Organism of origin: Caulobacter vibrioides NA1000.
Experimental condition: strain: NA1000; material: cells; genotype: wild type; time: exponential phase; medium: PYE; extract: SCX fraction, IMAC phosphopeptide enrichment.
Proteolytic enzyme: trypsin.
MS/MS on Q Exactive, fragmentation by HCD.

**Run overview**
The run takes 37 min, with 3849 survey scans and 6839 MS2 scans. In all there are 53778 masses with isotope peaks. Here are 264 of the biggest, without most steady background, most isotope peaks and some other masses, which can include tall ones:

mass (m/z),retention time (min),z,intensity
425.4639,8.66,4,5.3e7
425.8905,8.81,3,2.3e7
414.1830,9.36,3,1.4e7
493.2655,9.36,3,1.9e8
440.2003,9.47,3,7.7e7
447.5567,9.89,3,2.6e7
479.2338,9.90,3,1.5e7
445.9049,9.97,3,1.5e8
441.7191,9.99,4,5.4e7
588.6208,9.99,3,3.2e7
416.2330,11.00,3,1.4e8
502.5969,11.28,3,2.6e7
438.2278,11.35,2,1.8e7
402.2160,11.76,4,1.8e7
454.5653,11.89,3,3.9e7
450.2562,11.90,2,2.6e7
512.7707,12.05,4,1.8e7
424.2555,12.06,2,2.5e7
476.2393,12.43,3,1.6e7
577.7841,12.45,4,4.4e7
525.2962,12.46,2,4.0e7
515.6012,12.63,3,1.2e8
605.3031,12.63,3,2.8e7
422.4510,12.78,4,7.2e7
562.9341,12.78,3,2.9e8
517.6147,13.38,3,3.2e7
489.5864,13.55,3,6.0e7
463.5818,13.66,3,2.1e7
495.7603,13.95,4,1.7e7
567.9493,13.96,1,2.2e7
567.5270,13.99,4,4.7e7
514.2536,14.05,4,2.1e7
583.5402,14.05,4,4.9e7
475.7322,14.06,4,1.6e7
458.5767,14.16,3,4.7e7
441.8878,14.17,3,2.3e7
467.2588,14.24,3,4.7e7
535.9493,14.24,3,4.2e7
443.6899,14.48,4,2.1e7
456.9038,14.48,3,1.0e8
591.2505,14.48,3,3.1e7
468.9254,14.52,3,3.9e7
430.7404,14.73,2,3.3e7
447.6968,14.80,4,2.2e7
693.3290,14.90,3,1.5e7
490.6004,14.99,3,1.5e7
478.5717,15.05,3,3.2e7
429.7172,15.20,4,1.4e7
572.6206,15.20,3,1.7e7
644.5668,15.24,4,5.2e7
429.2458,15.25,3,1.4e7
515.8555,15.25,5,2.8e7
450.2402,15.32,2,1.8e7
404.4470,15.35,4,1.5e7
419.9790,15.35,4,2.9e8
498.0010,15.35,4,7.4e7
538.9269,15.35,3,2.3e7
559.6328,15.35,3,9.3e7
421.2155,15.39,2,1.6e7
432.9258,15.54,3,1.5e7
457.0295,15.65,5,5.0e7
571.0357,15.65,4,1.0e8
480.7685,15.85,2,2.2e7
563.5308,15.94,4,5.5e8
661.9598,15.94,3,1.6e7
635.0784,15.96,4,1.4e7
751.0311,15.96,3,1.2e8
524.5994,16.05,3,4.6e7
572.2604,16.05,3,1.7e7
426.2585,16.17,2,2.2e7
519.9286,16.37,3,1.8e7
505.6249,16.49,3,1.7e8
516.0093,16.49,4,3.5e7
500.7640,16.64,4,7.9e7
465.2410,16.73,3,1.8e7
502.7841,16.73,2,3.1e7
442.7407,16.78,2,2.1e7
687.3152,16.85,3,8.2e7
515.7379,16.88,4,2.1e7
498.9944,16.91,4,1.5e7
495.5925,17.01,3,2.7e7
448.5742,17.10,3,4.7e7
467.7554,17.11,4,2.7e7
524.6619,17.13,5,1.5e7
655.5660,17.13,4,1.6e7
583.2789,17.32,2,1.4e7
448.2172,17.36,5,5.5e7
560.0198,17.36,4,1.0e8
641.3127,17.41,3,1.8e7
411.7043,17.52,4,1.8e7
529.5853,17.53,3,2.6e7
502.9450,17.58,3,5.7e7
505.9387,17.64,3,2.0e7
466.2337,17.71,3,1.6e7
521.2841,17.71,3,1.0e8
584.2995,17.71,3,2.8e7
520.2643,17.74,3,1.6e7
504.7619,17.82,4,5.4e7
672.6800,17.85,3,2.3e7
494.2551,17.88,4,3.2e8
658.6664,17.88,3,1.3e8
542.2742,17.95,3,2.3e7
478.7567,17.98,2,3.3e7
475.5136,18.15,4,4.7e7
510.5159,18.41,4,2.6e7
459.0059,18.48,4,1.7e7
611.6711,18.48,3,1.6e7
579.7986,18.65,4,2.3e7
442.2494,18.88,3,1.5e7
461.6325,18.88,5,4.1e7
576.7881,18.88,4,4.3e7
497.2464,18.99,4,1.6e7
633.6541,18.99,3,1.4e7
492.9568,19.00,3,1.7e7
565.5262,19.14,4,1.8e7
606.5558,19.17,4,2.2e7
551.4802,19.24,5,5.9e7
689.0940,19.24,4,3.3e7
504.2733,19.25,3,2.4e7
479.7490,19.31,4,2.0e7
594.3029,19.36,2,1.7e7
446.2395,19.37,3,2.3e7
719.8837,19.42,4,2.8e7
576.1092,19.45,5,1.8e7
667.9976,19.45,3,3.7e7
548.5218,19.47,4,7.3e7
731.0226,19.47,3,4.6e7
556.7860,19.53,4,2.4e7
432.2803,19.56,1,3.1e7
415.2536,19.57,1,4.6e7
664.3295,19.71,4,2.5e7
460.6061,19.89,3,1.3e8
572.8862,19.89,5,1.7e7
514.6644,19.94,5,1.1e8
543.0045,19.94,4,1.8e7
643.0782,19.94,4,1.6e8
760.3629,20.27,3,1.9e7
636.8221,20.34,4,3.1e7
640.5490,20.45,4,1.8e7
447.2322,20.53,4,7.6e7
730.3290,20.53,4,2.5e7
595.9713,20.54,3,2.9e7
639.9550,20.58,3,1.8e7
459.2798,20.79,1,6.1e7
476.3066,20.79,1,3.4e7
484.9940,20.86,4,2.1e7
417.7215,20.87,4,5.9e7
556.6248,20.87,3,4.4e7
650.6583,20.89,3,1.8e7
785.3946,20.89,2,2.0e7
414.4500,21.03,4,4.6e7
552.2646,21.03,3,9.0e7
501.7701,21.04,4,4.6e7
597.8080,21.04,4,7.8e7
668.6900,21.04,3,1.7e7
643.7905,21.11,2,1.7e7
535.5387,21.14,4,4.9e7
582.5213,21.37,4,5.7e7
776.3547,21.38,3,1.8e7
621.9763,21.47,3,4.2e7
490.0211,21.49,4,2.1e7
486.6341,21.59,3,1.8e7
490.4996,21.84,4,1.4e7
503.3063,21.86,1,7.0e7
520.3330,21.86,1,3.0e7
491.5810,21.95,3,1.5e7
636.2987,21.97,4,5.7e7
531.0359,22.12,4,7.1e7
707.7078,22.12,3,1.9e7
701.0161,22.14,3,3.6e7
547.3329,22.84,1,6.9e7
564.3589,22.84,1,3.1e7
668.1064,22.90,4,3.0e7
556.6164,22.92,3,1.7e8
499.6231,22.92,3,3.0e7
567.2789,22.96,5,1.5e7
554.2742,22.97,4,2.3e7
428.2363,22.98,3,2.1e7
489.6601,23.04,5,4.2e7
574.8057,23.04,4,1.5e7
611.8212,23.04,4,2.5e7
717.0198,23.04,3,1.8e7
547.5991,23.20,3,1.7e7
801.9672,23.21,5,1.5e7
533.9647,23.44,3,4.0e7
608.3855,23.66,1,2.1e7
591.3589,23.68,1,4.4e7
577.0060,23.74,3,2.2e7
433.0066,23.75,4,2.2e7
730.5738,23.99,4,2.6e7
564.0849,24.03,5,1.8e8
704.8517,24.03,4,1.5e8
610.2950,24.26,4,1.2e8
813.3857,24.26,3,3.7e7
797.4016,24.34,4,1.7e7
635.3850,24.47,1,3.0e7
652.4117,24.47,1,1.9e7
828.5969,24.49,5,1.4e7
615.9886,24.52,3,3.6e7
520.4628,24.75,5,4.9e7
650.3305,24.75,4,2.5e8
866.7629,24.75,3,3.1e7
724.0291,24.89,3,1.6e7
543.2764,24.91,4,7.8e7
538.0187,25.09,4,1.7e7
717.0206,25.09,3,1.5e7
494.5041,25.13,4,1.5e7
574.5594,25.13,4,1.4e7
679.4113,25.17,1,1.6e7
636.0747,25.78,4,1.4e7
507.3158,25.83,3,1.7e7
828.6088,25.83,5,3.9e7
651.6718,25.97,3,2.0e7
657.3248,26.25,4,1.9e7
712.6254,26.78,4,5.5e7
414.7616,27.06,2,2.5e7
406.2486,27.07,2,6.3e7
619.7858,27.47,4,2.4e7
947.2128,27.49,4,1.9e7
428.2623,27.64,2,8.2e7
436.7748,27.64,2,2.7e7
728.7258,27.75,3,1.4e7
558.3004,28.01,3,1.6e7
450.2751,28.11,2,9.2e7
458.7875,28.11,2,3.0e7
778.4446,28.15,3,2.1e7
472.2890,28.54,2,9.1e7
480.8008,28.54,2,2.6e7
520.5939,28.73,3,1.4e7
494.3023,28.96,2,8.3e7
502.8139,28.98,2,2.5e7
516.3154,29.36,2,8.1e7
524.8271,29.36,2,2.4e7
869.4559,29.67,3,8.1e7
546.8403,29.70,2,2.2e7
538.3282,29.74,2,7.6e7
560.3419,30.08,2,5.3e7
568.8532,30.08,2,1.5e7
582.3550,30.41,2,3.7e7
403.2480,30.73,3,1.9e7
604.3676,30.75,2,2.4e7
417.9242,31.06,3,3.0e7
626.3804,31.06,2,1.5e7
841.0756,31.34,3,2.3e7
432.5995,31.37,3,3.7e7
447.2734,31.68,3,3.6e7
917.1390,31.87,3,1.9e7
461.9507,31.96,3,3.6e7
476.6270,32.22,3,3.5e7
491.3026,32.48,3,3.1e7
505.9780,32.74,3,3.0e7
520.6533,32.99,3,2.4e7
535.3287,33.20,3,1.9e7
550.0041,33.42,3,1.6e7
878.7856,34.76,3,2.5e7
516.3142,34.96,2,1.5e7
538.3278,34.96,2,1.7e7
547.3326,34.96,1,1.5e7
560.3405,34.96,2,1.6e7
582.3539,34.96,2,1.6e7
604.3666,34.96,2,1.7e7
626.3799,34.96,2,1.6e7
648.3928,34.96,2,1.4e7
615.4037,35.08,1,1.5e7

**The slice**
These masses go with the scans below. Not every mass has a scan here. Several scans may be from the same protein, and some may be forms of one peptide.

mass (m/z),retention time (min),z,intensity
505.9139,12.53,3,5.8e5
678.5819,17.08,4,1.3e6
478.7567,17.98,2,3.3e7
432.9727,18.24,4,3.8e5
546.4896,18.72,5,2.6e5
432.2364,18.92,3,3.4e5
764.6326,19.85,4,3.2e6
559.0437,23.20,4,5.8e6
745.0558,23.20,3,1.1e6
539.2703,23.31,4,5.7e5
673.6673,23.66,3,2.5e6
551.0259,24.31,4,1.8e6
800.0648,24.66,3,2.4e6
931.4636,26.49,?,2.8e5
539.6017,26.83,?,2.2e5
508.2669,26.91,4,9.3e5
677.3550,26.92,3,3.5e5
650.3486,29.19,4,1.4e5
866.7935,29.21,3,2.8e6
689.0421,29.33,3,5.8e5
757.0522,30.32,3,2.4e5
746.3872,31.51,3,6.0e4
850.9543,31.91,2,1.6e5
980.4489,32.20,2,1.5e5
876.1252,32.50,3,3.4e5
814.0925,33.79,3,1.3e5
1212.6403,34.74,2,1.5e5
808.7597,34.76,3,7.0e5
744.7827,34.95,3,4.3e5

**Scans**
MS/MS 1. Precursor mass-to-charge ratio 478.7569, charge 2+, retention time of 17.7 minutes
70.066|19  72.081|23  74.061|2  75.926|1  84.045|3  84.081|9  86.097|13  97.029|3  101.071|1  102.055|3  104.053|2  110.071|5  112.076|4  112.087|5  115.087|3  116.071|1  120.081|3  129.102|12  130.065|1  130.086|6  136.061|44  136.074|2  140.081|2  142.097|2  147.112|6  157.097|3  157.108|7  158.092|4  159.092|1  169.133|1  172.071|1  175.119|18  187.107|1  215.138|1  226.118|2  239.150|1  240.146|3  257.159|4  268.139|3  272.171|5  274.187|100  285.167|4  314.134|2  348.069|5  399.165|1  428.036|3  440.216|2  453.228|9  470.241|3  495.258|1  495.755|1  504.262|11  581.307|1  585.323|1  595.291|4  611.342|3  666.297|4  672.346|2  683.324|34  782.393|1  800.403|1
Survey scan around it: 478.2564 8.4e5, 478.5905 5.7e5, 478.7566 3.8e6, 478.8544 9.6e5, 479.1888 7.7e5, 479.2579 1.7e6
Assigned peaks:
m/z 175.119: y1
m/z 274.187: y2
m/z 672.346: y5
m/z 800.403: y6
m/z 285.167: b2
m/z 683.324: b5
m/z 782.393: b6
m/z 157.108: y1-H2O
m/z 158.092: y1-NH3
m/z 257.159: y2-NH3
m/z 268.139: b2-NH3
m/z 666.297: b5-NH3
m/z 470.241: precursor-NH3^2
m/z 226.118: int. QP
m/z 399.165: int. PWD
m/z 70.066: imm P
m/z 72.081: imm V
m/z 84.045: imm Q-NH3
m/z 101.071: imm Q
m/z 112.087: imm R-NH3
m/z 159.092: imm W
Candidate: RQPWDVR
Est. probability: 0.90

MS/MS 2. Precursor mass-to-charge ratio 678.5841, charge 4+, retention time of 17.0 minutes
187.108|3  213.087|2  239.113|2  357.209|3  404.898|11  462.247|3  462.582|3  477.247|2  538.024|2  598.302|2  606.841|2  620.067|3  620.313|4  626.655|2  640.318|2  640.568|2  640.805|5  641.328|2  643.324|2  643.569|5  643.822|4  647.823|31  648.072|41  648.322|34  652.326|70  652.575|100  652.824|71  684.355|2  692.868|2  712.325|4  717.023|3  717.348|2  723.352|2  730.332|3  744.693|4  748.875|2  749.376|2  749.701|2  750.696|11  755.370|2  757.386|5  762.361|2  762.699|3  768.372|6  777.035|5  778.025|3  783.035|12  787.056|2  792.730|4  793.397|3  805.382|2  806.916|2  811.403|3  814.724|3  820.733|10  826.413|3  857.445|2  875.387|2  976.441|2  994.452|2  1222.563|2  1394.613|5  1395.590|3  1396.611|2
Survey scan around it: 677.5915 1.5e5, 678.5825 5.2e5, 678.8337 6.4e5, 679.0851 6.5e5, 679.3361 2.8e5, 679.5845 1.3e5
Assigned peaks: no ion series assigned
Candidate: unassigned

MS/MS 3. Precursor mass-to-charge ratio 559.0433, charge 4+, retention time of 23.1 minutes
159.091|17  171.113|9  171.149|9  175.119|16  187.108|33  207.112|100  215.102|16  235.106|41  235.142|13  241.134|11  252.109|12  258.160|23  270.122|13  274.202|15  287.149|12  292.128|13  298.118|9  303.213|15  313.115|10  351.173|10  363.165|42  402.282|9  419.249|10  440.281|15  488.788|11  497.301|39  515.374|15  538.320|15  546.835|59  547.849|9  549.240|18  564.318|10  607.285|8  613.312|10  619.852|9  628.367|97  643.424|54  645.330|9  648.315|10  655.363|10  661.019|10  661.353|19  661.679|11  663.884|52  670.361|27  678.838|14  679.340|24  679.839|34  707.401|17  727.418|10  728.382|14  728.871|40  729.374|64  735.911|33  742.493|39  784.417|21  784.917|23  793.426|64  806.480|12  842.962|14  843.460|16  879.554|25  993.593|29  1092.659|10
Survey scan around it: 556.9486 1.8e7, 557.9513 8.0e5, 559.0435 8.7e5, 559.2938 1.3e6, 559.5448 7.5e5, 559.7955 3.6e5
Assigned peaks:
m/z 303.213: y2
m/z 402.282: y3
m/z 643.424: y5
m/z 742.493: y6
m/z 879.554: y7
m/z 440.281: y7^2
m/z 993.593: y8
m/z 497.301: y8^2
m/z 1092.659: y9
m/z 546.835: y9^2
m/z 628.367: y10^2
m/z 419.249: y10^3
m/z 663.884: y11^2
m/z 707.401: y12^2
m/z 735.911: y13^2
m/z 793.426: y14^2
m/z 842.962: y15^2
m/z 235.106: b2
m/z 363.165: b3
m/z 549.240: b4
m/z 648.315: b5
m/z 488.788: y8-NH3^2
m/z 538.320: y9-NH3^2
m/z 619.852: y10-NH3^2
m/z 784.417: y14-H2O^2
m/z 784.917: y14-NH3^2
m/z 207.112: a2
m/z 187.108: int. VD-CO
m/z 215.102: int. VD
m/z 252.109: int. NH
m/z 292.128: int. YQ
m/z 159.091: imm W
m/z 843.460: y15^2 13C
Candidate: AYQWVDGSAYVNHVQLVRK
Est. probability: 0.99

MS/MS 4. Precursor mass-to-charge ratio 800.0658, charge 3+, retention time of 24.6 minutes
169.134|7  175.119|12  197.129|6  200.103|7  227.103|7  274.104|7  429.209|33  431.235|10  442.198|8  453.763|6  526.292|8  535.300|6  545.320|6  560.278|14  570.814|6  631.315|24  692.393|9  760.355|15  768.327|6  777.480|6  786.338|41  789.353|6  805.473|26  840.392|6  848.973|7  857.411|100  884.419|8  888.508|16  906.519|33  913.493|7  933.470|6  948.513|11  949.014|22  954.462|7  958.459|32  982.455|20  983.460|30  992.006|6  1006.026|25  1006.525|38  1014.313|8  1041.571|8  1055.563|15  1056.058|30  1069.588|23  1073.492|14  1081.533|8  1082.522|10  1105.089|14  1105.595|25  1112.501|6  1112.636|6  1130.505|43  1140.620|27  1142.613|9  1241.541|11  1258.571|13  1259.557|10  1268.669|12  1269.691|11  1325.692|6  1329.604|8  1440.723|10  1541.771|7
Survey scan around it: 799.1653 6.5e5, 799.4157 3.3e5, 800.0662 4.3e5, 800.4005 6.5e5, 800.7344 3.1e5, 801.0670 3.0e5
Assigned peaks:
m/z 175.119: y1
m/z 431.235: y3
m/z 560.278: y4
m/z 631.315: y5
m/z 760.355: y6
m/z 857.411: y7
m/z 429.209: y7^2
m/z 958.459: y8
m/z 1073.492: y9
m/z 1130.505: y10
m/z 1258.571: y11
m/z 1329.604: y12
m/z 545.320: b4
m/z 692.393: b5
m/z 805.473: b6
m/z 906.519: b7
m/z 453.763: b7^2
m/z 1069.588: b8
m/z 535.300: b8^2
m/z 1140.620: b9
m/z 570.814: b9^2
m/z 1268.669: b10
m/z 1325.692: b11
m/z 1440.723: b12
m/z 1541.771: b13
m/z 840.392: y7-NH3
m/z 1112.501: y10-H2O
m/z 1241.541: y11-NH3
m/z 888.508: b7-H2O
m/z 526.292: b8-H2O^2
m/z 777.480: a6
m/z 200.103: int. AQ
m/z 227.103: int. PE
m/z 274.104: int. GDT
Candidate: LRQFFLTYAQGDTPEAEQQR
Est. probability: 0.99

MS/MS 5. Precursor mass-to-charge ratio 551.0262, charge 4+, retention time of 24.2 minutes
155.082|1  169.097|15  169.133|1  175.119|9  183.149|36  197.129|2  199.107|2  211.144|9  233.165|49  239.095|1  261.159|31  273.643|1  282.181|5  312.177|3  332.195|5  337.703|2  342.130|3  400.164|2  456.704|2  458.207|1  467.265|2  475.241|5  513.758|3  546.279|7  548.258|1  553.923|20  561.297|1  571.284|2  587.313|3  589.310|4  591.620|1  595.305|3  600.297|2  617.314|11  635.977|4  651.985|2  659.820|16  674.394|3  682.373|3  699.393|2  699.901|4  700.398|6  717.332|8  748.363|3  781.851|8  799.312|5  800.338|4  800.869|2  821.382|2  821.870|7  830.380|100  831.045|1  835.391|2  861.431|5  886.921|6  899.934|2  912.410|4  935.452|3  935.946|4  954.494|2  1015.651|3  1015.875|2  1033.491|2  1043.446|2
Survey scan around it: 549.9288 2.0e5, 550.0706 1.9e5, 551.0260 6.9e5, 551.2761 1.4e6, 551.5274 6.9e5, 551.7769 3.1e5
Assigned peaks:
m/z 175.119: y1
m/z 312.177: y2
m/z 475.241: y3
m/z 546.279: y4
m/z 273.643: y4^2
m/z 617.314: y5
m/z 748.363: y6
m/z 861.431: y7
m/z 1033.491: y9
m/z 659.820: y11^2
m/z 717.332: y12^2
m/z 781.851: y13^2
m/z 830.380: y14^2
m/z 553.923: y14^3
m/z 886.921: y15^2
m/z 591.620: y15^3
m/z 935.452: y16^2
m/z 261.159: b2
m/z 332.195: b3
m/z 821.382: y14-H2O^2
m/z 821.870: y14-NH3^2
m/z 233.165: a2
m/z 169.097: int. AP
m/z 183.149: int. PI-CO
m/z 211.144: int. PI
m/z 282.181: int. LAP
m/z 342.130: int. PED
m/z 935.946: y16^2 13C
Candidate: FLAPIPEDERGDLMAAYHR
Est. probability: 0.99

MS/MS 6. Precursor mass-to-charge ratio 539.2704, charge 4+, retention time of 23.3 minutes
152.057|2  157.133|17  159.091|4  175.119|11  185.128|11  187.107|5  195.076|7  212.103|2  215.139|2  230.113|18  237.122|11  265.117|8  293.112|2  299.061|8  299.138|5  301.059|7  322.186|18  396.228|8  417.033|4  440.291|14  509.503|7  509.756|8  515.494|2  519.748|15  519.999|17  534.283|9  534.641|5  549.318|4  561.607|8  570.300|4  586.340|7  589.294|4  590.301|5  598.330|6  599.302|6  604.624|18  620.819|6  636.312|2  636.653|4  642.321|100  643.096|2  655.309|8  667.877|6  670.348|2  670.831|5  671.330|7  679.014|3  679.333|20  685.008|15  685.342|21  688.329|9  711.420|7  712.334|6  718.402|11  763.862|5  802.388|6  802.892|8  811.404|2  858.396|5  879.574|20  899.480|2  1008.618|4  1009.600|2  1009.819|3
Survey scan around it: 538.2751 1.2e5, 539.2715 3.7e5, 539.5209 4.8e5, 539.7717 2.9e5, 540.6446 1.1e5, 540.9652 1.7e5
Assigned peaks:
m/z 175.119: y1
m/z 322.186: y2
m/z 396.228: y6^2
m/z 534.283: y8^2
m/z 642.321: y10^2
m/z 670.831: y11^2
m/z 763.862: y13^2
m/z 561.607: y14^3
m/z 604.624: y15^3
m/z 685.008: y17^3
m/z 230.113: b2
m/z 590.301: y4-NH3
m/z 212.103: b2-H2O
m/z 671.330: y11^2 13C
m/z 685.342: y17^3 13C
Candidate: TQIERGEGSEFEALREFR
Est. probability: 0.99

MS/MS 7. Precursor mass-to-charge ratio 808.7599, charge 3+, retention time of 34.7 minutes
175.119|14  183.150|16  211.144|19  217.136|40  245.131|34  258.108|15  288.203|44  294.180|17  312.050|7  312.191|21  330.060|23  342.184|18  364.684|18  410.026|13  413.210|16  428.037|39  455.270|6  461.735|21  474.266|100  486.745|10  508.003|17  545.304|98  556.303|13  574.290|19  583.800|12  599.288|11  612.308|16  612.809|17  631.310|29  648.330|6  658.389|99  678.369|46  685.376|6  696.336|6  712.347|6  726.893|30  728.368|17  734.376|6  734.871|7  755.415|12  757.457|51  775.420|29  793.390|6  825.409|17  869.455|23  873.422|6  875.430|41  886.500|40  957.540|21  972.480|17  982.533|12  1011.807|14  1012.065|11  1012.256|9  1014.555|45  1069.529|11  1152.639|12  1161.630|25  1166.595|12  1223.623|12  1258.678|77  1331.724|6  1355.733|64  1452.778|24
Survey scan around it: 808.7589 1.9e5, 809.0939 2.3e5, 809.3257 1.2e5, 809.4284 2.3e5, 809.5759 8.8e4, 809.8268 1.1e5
Assigned peaks:
m/z 175.119: y1
m/z 288.203: y2
m/z 474.266: y4
m/z 545.304: y5
m/z 658.389: y6
m/z 757.457: y7
m/z 886.500: y8
m/z 957.540: y9
m/z 1014.555: y10
m/z 1161.630: y11
m/z 1258.678: y12
m/z 1355.733: y13
m/z 678.369: y13^2
m/z 1452.778: y14
m/z 726.893: y14^2
m/z 775.420: y15^2
m/z 245.131: b2
m/z 342.184: b3
m/z 455.270: b4
m/z 875.430: b8
m/z 972.480: b9
m/z 1069.529: b10
m/z 1166.595: b11
m/z 685.376: b6-H2O
m/z 217.136: a2
m/z 183.150: int. LP-CO
m/z 211.144: int. LP
m/z 258.108: int. GAE
m/z 294.180: int. PIT-H2O
m/z 312.191: int. PIT
m/z 574.290: int. PITFD
m/z 631.310: int. PITFDG
Candidate: MLPITFDGPPPPFGAEVLAGELR
Est. probability: 0.99

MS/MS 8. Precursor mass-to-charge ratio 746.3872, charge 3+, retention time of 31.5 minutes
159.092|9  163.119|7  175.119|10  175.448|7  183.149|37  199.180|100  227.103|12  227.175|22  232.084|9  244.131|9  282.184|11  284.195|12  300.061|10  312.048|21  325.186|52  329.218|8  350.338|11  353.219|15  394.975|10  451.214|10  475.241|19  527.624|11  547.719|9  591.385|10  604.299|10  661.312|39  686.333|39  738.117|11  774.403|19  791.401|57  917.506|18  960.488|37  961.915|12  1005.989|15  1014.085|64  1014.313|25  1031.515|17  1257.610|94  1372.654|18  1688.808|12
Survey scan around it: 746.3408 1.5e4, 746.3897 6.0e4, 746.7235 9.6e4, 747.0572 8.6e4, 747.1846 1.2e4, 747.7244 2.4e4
Assigned peaks:
m/z 175.119: y1
m/z 475.241: y3
m/z 661.312: y4
m/z 774.403: y5
m/z 960.488: y6
m/z 1031.515: y7
m/z 1257.610: y9
m/z 686.333: y10^2
m/z 791.401: y12^2
m/z 1005.989: y17^2
m/z 227.175: b2
m/z 284.195: b3
m/z 353.219: b4-H2O
m/z 199.180: a2
m/z 227.103: int. EP
m/z 244.131: int. GSV
m/z 325.186: int. PIN
m/z 159.092: imm W
Candidate: LLGSVGEPINPEAWLWYHR
Est. probability: 0.50
Next best: ILGSVGEPINPEAWLWYHR 0.50

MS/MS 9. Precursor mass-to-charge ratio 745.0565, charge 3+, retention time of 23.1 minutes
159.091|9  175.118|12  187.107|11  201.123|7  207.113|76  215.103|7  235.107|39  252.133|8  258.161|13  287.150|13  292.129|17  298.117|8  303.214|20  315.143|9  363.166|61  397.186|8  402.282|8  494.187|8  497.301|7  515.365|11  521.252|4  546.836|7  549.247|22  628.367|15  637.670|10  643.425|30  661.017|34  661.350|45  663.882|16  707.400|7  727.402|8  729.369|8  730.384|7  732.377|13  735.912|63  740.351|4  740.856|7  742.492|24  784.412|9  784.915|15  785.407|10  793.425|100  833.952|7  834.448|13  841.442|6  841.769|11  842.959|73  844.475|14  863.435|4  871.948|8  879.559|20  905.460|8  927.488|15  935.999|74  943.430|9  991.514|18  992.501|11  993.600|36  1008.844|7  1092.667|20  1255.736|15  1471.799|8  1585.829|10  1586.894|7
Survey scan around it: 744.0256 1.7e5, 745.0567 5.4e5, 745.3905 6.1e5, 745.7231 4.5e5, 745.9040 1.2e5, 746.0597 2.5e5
The same neutral mass as scan 3, in a different charge state and at about the same time. The peaks in common include that scan's y9, y9^2, y10^2, y11^2, y12^2, y13^2, y14^2 and y15^2.
Assigned peaks:
m/z 303.214: y2
m/z 402.282: y3
m/z 515.365: y4
m/z 643.425: y5
m/z 742.492: y6
m/z 879.559: y7
m/z 993.600: y8
m/z 497.301: y8^2
m/z 1092.667: y9
m/z 546.836: y9^2
m/z 1255.736: y10
m/z 628.367: y10^2
m/z 663.882: y11^2
m/z 707.400: y12^2
m/z 735.912: y13^2
m/z 793.425: y14^2
m/z 842.959: y15^2
m/z 935.999: y16^2
m/z 235.107: b2
m/z 363.166: b3
m/z 549.247: b4
m/z 727.402: y13-NH3^2
m/z 784.915: y14-NH3^2
m/z 833.952: y15-H2O^2
m/z 834.448: y15-NH3^2
m/z 927.488: y16-NH3^2
m/z 991.514: y17-NH3^2
m/z 207.113: a2
m/z 521.252: a4
m/z 187.107: int. VD-CO
m/z 215.103: int. VD
m/z 287.150: int. QW-CO
m/z 292.129: int. YQ
m/z 315.143: int. QW
m/z 159.091: imm W
Candidate: AYQWVDGSAYVNHVQLVRK
Est. probability: 0.99

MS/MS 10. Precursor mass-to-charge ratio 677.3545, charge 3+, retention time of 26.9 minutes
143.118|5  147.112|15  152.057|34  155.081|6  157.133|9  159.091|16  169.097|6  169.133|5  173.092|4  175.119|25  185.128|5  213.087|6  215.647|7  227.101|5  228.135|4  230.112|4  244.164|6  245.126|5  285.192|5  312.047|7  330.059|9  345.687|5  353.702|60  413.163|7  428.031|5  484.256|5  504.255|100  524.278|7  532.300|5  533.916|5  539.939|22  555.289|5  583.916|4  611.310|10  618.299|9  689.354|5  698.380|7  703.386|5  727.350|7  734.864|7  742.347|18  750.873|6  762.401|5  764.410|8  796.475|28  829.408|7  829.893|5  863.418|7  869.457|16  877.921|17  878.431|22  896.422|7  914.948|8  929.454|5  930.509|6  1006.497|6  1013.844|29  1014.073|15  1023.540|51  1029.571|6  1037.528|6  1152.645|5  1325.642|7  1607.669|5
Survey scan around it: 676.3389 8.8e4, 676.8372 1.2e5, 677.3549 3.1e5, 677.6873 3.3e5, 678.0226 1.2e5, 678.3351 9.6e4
Assigned peaks:
m/z 175.119: y1
m/z 215.647: y3^2
m/z 353.702: y5^2
m/z 504.255: y7^2
m/z 185.128: b2
m/z 698.380: b6
m/z 1023.540: b9
m/z 914.948: y14-NH3^2
m/z 727.350: b12-H2O^2
m/z 157.133: a2
m/z 159.091: imm W
Candidate: ALLDREIPDWDFERVR
Est. probability: 0.90

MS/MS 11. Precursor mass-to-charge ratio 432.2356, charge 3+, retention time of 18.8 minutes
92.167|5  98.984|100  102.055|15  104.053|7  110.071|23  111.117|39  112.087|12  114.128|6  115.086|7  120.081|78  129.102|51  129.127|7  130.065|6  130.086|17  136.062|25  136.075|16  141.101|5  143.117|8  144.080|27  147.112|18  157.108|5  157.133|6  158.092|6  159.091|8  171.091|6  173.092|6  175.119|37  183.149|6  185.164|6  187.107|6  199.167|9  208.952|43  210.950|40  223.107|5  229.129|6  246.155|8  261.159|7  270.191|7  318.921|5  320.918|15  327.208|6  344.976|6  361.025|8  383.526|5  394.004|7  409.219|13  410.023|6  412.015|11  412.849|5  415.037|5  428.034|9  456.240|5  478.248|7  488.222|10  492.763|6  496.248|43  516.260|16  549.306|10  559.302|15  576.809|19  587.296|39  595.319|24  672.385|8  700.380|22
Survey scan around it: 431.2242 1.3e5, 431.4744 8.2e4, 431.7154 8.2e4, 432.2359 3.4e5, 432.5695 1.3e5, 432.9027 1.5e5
Assigned peaks:
m/z 175.119: y1
m/z 246.155: y2
m/z 409.219: y3
m/z 496.248: y4
m/z 595.319: y5
m/z 488.222: b4
m/z 587.296: b5
m/z 700.380: b6
m/z 157.108: y1-H2O
m/z 158.092: y1-NH3
m/z 229.129: y2-NH3
m/z 559.302: a5
m/z 672.385: a6
m/z 102.055: imm E
m/z 104.053: imm M
m/z 112.087: imm R-NH3
m/z 136.075: imm Y
Candidate: MREAVIVSYAR
Est. probability: 0.99

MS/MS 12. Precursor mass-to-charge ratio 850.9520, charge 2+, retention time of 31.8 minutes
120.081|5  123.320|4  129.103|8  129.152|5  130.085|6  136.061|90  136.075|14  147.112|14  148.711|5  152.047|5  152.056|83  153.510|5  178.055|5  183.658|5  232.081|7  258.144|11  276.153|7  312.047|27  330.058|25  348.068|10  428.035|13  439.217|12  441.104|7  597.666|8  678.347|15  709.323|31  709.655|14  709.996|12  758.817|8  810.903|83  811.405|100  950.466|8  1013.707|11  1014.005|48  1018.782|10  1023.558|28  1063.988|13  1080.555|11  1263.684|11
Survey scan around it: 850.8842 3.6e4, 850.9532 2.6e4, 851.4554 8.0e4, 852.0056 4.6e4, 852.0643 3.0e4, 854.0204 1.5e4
Assigned peaks: no ion series assigned
Candidate: no reliable match

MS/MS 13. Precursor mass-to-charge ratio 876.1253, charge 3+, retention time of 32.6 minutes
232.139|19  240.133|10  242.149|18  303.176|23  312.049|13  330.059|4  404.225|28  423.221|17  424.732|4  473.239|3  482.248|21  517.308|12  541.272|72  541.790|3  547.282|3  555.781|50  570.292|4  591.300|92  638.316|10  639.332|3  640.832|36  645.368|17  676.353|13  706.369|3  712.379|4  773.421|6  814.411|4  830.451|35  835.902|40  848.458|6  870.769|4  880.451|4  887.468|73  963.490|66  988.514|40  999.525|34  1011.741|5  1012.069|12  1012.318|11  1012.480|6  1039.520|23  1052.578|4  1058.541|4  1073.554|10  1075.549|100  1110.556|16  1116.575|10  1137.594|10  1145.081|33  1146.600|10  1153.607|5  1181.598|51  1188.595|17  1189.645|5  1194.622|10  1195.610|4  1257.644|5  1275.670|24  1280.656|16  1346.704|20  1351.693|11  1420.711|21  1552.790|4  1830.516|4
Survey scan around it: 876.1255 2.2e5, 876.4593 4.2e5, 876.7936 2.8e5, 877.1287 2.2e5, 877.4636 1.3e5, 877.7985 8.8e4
Assigned peaks:
m/z 232.139: y2
m/z 303.176: y3
m/z 404.225: y4
m/z 517.308: y5
m/z 645.368: y6
m/z 773.421: y7
m/z 830.451: y8
m/z 887.468: y9
m/z 988.514: y10
m/z 1075.549: y11
m/z 1275.670: y13
m/z 1346.704: y14
m/z 541.272: b5
m/z 638.316: b6
m/z 848.458: b8
m/z 424.732: b8^2
m/z 963.490: b9
m/z 482.248: b9^2
m/z 1110.556: b10
m/z 555.781: b10^2
m/z 1181.598: b11
m/z 591.300: b11^2
m/z 1280.656: b12
m/z 640.832: b12^2
m/z 1351.693: b13
m/z 676.353: b13^2
m/z 1257.644: y13-H2O
m/z 473.239: b9-H2O^2
m/z 1420.711: b14-H2O
m/z 242.149: int. QL
m/z 423.221: int. PPLD
m/z 570.292: int. PPLDF
Candidate: [Formyl]-LRGGEPPLDFAVASLSTGGQQLTAGR
Est. probability: 0.75

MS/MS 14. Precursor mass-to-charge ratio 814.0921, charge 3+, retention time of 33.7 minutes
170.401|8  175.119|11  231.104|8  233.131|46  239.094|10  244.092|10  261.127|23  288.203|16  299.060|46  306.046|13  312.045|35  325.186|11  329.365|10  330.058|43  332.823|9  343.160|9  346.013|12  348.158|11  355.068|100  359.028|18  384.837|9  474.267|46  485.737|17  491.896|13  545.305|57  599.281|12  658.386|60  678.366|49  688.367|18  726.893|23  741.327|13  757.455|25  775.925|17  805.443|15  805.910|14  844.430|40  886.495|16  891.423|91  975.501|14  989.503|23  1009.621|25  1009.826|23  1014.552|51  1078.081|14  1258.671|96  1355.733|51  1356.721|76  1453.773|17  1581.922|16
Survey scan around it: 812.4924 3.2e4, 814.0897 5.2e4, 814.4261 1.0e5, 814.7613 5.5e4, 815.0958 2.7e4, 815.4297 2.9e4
Against scan 7, this peptide measures about 16.00 Da heavier. Recurring here: that scan's y6, y7, y8, y10, y12, y13, y13^2 and y14^2. Shifted by that mass: that scan's b2 to 261.127, b8 to 891.423.
Assigned peaks:
m/z 175.119: y1
m/z 288.203: y2
m/z 474.267: y4
m/z 545.305: y5
m/z 658.386: y6
m/z 757.455: y7
m/z 886.495: y8
m/z 1014.552: y10
m/z 1258.671: y12
m/z 1355.733: y13
m/z 678.366: y13^2
m/z 726.893: y14^2
m/z 261.127: b2
m/z 891.423: b8
m/z 233.131: a2
m/z 599.281: int. PPFGAE
Candidate: M[Oxidation]LPITFDGPPPPFGAEVLAGELR
Est. probability: 0.99

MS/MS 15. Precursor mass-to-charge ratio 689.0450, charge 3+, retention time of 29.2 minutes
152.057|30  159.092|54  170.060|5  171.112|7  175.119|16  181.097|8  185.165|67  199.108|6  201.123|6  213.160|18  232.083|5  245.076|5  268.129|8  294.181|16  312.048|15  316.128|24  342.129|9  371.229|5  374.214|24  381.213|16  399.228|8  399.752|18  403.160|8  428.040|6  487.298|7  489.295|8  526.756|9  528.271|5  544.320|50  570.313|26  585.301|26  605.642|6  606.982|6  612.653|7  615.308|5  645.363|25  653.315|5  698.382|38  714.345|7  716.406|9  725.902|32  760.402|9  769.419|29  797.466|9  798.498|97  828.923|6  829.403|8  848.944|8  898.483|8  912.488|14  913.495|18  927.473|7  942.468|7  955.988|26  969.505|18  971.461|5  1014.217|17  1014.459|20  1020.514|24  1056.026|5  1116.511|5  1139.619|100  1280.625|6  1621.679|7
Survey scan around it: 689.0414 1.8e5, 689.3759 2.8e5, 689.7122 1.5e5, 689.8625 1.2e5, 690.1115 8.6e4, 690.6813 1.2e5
Assigned peaks:
m/z 489.295: y3
m/z 798.498: y6
m/z 399.752: y6^2
m/z 1139.619: y9
m/z 570.313: y9^2
m/z 725.902: y12^2
m/z 769.419: y13^2
m/z 213.160: b2
m/z 615.308: b5
m/z 185.165: a2
m/z 171.112: int. PT-CO
m/z 181.097: int. PT-H2O
m/z 199.108: int. PT
m/z 245.076: int. ED
m/z 316.128: int. WE
m/z 342.129: int. PED
m/z 403.160: int. WES
m/z 653.315: int. PTLPED
m/z 159.092: imm W
Candidate: VIWESPTLPEDPLVWRK
Est. probability: 0.45
Next best: VIWESPTLPEDPIVWRK 0.45
Probably co-isolated: IRAEDLVDGLSIREEVDEATGIAQR, 4+, precursor 689.61. Ions: y1 175.119, y3 374.214, y4 487.298, y5 544.320, b5 585.301, y6 645.363, b6 698.382, y7 716.406

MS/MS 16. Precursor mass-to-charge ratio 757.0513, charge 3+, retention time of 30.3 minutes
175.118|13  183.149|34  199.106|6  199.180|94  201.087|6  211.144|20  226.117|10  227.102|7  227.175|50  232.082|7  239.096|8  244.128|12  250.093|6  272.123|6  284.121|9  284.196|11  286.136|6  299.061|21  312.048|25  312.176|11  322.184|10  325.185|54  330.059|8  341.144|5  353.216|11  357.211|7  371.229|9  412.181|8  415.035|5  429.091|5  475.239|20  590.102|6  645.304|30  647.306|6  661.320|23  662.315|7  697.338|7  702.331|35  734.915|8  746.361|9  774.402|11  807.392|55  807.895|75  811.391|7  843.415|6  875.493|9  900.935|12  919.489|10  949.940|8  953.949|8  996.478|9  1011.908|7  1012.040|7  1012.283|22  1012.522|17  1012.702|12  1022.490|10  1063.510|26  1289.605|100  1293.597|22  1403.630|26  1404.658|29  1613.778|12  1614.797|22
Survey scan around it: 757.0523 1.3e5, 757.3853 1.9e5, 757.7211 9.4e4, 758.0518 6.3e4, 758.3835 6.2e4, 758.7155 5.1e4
Assigned peaks:
m/z 175.118: y1
m/z 312.176: y2
m/z 475.239: y3
m/z 661.320: y4
m/z 774.402: y5
m/z 1063.510: y7
m/z 1289.605: y9
m/z 645.304: y9^2
m/z 1403.630: y10
m/z 702.331: y10^2
m/z 1613.778: y12
m/z 807.392: y12^2
m/z 227.175: b2
m/z 284.196: b3
m/z 371.229: b4
m/z 353.216: b4-H2O
m/z 199.180: a2
m/z 183.149: int. PI-CO
m/z 199.106: int. EP-CO
m/z 201.087: int. EA
m/z 211.144: int. PI
m/z 226.117: int. GSV-H2O
m/z 227.102: int. EP
m/z 244.128: int. GSV
m/z 284.121: int. GEP
m/z 325.185: int. PIN
m/z 341.144: int. NPE
m/z 357.211: int. LGSV
m/z 412.181: int. NPEA
m/z 807.895: y12^2 13C
Candidate: LLGSVGEPINPEAW[Dioxidation]LWYHR
Est. probability: 0.45
Next best: ILGSVGEPINPEAW[Dioxidation]LWYHR 0.45

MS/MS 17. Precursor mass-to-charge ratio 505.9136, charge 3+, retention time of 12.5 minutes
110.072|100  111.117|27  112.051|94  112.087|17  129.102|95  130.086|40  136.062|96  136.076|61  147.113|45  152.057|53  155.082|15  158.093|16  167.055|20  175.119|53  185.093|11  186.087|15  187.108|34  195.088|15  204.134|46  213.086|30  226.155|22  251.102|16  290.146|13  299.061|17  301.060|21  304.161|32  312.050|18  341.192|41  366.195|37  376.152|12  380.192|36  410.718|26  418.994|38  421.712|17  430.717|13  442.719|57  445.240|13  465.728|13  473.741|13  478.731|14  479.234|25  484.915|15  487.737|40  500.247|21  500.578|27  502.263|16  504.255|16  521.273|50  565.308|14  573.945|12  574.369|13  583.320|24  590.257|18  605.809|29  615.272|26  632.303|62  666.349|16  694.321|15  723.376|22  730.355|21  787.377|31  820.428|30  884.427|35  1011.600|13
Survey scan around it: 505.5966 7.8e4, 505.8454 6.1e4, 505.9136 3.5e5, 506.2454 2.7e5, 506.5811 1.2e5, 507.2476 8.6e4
Assigned peaks:
m/z 147.113: y1
m/z 204.134: y2
m/z 341.192: y3
m/z 583.320: y5
m/z 730.355: y6
m/z 787.377: y7
m/z 884.427: y8
m/z 442.719: y8^2
m/z 694.321: y12^2
m/z 226.155: b2
m/z 632.303: b5
m/z 129.102: y1-H2O
m/z 130.086: y1-NH3
m/z 187.108: y2-NH3
m/z 565.308: y5-H2O
m/z 723.376: y7-CH4SO
m/z 820.428: y8-CH4SO
m/z 410.718: y8-CH4SO^2
m/z 615.272: b5-NH3
m/z 376.152: int. PDY
m/z 380.192: int. ELH
m/z 110.072: imm H
m/z 136.076: imm Y
Candidate: KPDYQPGM[Oxidation]ELHGK
Est. probability: 0.99

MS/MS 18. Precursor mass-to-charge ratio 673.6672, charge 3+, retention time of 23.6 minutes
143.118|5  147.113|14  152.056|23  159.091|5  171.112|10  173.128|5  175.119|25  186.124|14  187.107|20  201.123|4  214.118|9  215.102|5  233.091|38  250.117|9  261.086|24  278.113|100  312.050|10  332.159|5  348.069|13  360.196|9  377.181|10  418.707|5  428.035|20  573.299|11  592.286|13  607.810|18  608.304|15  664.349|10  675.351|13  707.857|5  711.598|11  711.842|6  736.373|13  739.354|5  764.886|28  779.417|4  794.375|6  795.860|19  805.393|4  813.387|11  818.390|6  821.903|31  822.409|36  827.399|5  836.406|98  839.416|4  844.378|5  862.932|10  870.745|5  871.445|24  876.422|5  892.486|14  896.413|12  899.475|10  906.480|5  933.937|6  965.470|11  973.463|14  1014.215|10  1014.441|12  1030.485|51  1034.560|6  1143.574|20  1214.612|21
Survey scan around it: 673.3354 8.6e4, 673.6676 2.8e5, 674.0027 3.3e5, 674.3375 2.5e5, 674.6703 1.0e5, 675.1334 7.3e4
Assigned peaks:
m/z 175.119: y1
m/z 592.286: y6
m/z 739.354: y7
m/z 836.406: y8
m/z 418.707: y8^2
m/z 973.463: y9
m/z 1030.485: y10
m/z 1143.574: y11
m/z 1214.612: y12
m/z 607.810: y12^2
m/z 664.349: y13^2
m/z 736.373: y15^2
m/z 764.886: y16^2
m/z 821.903: y17^2
m/z 871.445: y18^2
m/z 278.113: b2
m/z 377.181: b3
m/z 876.422: b9
m/z 818.390: y8-H2O
m/z 813.387: y17-NH3^2
m/z 862.932: y18-NH3^2
m/z 261.086: b2-NH3
m/z 250.117: a2
m/z 143.118: int. IG-CO
m/z 171.112: int. IG
m/z 173.128: int. SI-CO
m/z 186.124: int. NV-CO
m/z 201.123: int. SI
m/z 214.118: int. NV
m/z 822.409: y17^2 13C
Candidate: YNVNGGSIAIGHPFGMTGAR
Est. probability: 0.99

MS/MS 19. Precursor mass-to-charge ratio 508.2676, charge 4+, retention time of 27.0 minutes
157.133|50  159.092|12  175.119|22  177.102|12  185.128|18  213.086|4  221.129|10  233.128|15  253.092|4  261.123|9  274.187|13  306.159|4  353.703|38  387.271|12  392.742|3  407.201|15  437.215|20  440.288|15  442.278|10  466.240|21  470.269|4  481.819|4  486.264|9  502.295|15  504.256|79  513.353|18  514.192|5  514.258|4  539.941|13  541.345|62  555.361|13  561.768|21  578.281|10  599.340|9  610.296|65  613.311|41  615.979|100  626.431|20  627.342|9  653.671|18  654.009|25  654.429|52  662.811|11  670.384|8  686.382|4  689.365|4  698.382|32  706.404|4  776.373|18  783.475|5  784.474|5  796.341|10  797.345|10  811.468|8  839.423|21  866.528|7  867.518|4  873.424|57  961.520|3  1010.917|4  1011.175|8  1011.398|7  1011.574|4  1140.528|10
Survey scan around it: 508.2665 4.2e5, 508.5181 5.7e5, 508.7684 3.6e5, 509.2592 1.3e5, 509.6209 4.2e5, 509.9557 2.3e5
Same neutral mass as scan 10, at another charge and at about the same time. The peaks in common include that scan's b2, b6, y1, y5^2 and y7^2.
Assigned peaks:
m/z 175.119: y1
m/z 274.187: y2
m/z 706.404: y5
m/z 353.703: y5^2
m/z 504.256: y7^2
m/z 561.768: y8^2
m/z 610.296: y9^2
m/z 407.201: y9^3
m/z 539.941: y12^3
m/z 578.281: y13^3
m/z 615.979: y14^3
m/z 653.671: y15^3
m/z 185.128: b2
m/z 698.382: b6
m/z 811.468: b7
m/z 689.365: y5-NH3
m/z 157.133: a2
m/z 670.384: a6
m/z 783.475: a7
m/z 213.086: int. PD
m/z 514.192: int. PDWD
m/z 514.258: int. LDRE
m/z 159.092: imm W
m/z 654.009: y15^3 13C
Candidate: ALLDREIPDWDFERVR
Est. probability: 0.99

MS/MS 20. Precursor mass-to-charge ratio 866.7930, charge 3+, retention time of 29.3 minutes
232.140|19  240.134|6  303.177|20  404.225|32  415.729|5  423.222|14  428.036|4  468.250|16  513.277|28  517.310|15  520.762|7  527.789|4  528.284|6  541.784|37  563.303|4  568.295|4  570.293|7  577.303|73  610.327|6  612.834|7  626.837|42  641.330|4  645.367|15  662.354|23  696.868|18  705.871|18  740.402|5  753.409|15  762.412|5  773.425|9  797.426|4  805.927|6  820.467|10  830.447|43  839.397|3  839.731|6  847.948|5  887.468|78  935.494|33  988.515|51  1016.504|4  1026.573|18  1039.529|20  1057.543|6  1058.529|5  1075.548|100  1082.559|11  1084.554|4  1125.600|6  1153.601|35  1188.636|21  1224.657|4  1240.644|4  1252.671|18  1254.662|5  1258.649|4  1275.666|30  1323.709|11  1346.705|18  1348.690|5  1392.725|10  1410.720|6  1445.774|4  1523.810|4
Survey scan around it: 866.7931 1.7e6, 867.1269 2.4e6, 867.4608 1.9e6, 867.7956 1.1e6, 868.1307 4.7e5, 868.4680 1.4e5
Assigned peaks:
m/z 232.140: y2
m/z 303.177: y3
m/z 404.225: y4
m/z 517.310: y5
m/z 645.367: y6
m/z 773.425: y7
m/z 830.447: y8
m/z 415.729: y8^2
m/z 887.468: y9
m/z 988.515: y10
m/z 1075.548: y11
m/z 1188.636: y12
m/z 1275.666: y13
m/z 1346.705: y14
m/z 1445.774: y15
m/z 513.277: b5
m/z 610.327: b6
m/z 820.467: b8
m/z 935.494: b9
m/z 468.250: b9^2
m/z 1082.559: b10
m/z 541.784: b10^2
m/z 1153.601: b11
m/z 577.303: b11^2
m/z 1252.671: b12
m/z 626.837: b12^2
m/z 1323.709: b13
m/z 662.354: b13^2
m/z 705.871: b14^2
m/z 1523.810: b15
m/z 762.412: b15^2
m/z 805.927: b16^2
m/z 1057.543: y11-H2O
m/z 1058.529: y11-NH3
m/z 568.295: b11-H2O^2
m/z 1392.725: b14-H2O
m/z 696.868: b14-H2O^2
m/z 753.409: b15-H2O^2
m/z 847.948: b17-NH3^2
m/z 1125.600: a11
m/z 423.222: int. PPLD
m/z 570.293: int. PPLDF
m/z 641.330: int. PPLDFA
Candidate: LRGGEPPLDFAVASLSTGGQQLTAGR
Est. probability: 0.99

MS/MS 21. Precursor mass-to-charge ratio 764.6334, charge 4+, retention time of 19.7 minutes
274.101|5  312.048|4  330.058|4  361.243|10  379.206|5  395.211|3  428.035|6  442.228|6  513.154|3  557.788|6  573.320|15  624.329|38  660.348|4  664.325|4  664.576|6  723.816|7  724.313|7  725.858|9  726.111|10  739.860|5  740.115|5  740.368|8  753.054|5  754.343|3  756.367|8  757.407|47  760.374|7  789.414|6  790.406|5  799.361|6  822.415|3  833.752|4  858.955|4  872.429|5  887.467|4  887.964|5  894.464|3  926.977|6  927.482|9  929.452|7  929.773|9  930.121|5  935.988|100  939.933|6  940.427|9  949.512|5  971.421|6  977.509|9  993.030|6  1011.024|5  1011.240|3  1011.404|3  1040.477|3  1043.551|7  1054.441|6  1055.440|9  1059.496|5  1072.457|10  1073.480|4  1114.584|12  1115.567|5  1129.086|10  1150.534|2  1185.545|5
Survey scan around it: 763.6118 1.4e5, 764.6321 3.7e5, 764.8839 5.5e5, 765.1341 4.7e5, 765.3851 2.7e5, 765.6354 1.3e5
Assigned peaks:
m/z 361.243: y3
m/z 573.320: y5
m/z 660.348: y6
m/z 757.407: y7
m/z 379.206: y7^2
m/z 894.464: y8
m/z 858.955: y16^2
m/z 887.467: y17^2
m/z 935.988: y18^2
m/z 624.329: y18^3
m/z 1129.086: y22^2
m/z 753.054: y22^3
m/z 833.752: y24^3
m/z 929.452: y27^3
m/z 739.860: y29^4
m/z 442.228: b5
m/z 799.361: b8
m/z 971.421: b10
m/z 1072.457: b11
m/z 1185.545: b12
m/z 740.368: y7-NH3
m/z 926.977: y18-H2O^2
m/z 927.482: y18-NH3^2
m/z 1054.441: b11-H2O
m/z 1055.440: b11-NH3
m/z 760.374: precursor-NH3^4
m/z 274.101: int. GDT
m/z 740.115: y29^4 13C
m/z 887.964: y17^2 13C
Candidate: VGLGDDNQGDTIPGPTRPNGSIHPSPDTLK
Est. probability: 0.90

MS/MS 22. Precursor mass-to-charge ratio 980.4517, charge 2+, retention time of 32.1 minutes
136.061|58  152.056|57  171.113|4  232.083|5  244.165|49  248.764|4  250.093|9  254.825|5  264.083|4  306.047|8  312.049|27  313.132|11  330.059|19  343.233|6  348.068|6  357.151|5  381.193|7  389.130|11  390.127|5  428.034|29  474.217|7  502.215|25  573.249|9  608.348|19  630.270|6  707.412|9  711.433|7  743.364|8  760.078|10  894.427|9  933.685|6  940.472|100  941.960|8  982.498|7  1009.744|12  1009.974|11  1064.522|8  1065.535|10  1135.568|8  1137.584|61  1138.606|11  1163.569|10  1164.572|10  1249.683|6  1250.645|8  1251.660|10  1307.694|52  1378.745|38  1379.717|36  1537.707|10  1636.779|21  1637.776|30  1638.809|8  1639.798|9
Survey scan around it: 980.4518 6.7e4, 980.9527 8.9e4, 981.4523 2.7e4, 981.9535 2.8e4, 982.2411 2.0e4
Assigned peaks:
m/z 244.165: y2
m/z 343.233: y3
m/z 608.348: y6
m/z 389.130: b4
m/z 502.215: b5
m/z 573.249: b6
m/z 630.270: b7
m/z 743.364: b8
m/z 474.217: a5
Candidate: CGPMLAGLAES[Phospho]LEHGAVPK
Est. probability: 0.90

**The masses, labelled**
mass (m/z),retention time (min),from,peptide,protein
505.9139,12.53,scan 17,KPDYQPGM[Oxidation]ELHGK,fzeA
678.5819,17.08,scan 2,unknown,-
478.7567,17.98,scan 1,RQPWDVR,Uncharacterized protein (A0A0H3C692)
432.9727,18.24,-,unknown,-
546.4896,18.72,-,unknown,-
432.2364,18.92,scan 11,MREAVIVSYAR,acetyl-CoA C-acyltransferase (A0A0H3CFB3)
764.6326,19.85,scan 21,VGLGDDNQGDTIPGPTRPNGSIHPSPDTLK,"Alpha-1,2-mannosidase (A0A0H3C5V0)"
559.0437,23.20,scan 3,AYQWVDGSAYVNHVQLVRK,Fumarylacetoacetase superfamily protein (A0A0H3CB03)
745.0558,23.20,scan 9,AYQWVDGSAYVNHVQLVRK,Fumarylacetoacetase superfamily protein (A0A0H3CB03)
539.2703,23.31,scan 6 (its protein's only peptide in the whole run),TQIERGEGSEFEALREFR,von Willebrand factor type A domain protein (A0A0H3C444) (rests on one peptide)
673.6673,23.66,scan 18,YNVNGGSIAIGHPFGMTGAR,acetyl-CoA C-acyltransferase (A0A0H3CFB3)
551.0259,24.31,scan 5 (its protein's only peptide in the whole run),FLAPIPEDERGDLMAAYHR,Proline iminopeptidase (A0A0H3C7R9) (rests on one peptide)
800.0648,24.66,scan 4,LRQFFLTYAQGDTPEAEQQR,Phosphonates-binding protein (A0A0H3C4D8)
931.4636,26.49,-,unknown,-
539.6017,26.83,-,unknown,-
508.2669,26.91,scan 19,ALLDREIPDWDFERVR,"Alpha-1,2-mannosidase (A0A0H3C5V0)"
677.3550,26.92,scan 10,ALLDREIPDWDFERVR,"Alpha-1,2-mannosidase (A0A0H3C5V0)"
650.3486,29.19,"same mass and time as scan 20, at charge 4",LRGGEPPLDFAVASLSTGGQQLTAGR,Uncharacterized protein (A0A0H3C692)
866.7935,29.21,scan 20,LRGGEPPLDFAVASLSTGGQQLTAGR,Uncharacterized protein (A0A0H3C692)
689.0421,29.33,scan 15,VIWESPTLPEDPLVWRK (I or L uncertain),Phosphonates-binding protein (A0A0H3C4D8)
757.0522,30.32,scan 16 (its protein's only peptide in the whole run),LLGSVGEPINPEAW[Dioxidation]LWYHR (I or L uncertain),acsA (rests on one peptide)
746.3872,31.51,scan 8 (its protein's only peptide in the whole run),LLGSVGEPINPEAWLWYHR (I or L uncertain),acsA (rests on one peptide)
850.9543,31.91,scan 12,unknown,-
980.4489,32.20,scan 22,CGPMLAGLAES[Phospho]LEHGAVPK,Fumarylacetoacetase superfamily protein (A0A0H3CB03)
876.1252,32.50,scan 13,[Formyl]-LRGGEPPLDFAVASLSTGGQQLTAGR (uncertain),"Uncharacterized protein (A0A0H3C692), if the peptide is right"
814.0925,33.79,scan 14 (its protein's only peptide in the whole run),M[Oxidation]LPITFDGPPPPFGAEVLAGELR,Aminomethyltransferase family protein (A0A0H3C3H4) (rests on one peptide)
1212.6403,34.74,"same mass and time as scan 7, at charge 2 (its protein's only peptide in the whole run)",MLPITFDGPPPPFGAEVLAGELR,Aminomethyltransferase family protein (A0A0H3C3H4) (rests on one peptide)
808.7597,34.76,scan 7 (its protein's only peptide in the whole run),MLPITFDGPPPPFGAEVLAGELR,Aminomethyltransferase family protein (A0A0H3C3H4) (rests on one peptide)
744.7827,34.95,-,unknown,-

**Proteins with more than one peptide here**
- Scans 1 and 20: 2 peptides of Uncharacterized protein (CCNA_00636, A0A0H3C692). These scans cover residues 119-151 of its 283 residues. Scan 13 may belong here too.
- Scans 3, 9 and 22: 2 peptides of Fumarylacetoacetase superfamily protein (CCNA_02614, A0A0H3CB03). These scans cover residues 44-62 and 77-95 of its 335 residues.
- Scans 4 and 15: 2 peptides of Phosphonates-binding protein (CCNA_00367, A0A0H3C4D8). These scans cover residues 224-240 and 250-269 of its 341 residues.
- Scans 10, 19 and 21: 2 peptides of Alpha-1,2-mannosidase (CCNA_00610, A0A0H3C5V0). These scans cover residues 46-75 and 282-297 of its 867 residues.
- Scans 11 and 18: 2 peptides of acetyl-CoA C-acyltransferase (CCNA_03575, A0A0H3CFB3). These scans cover residues 1-11 and 340-359 of its 395 residues.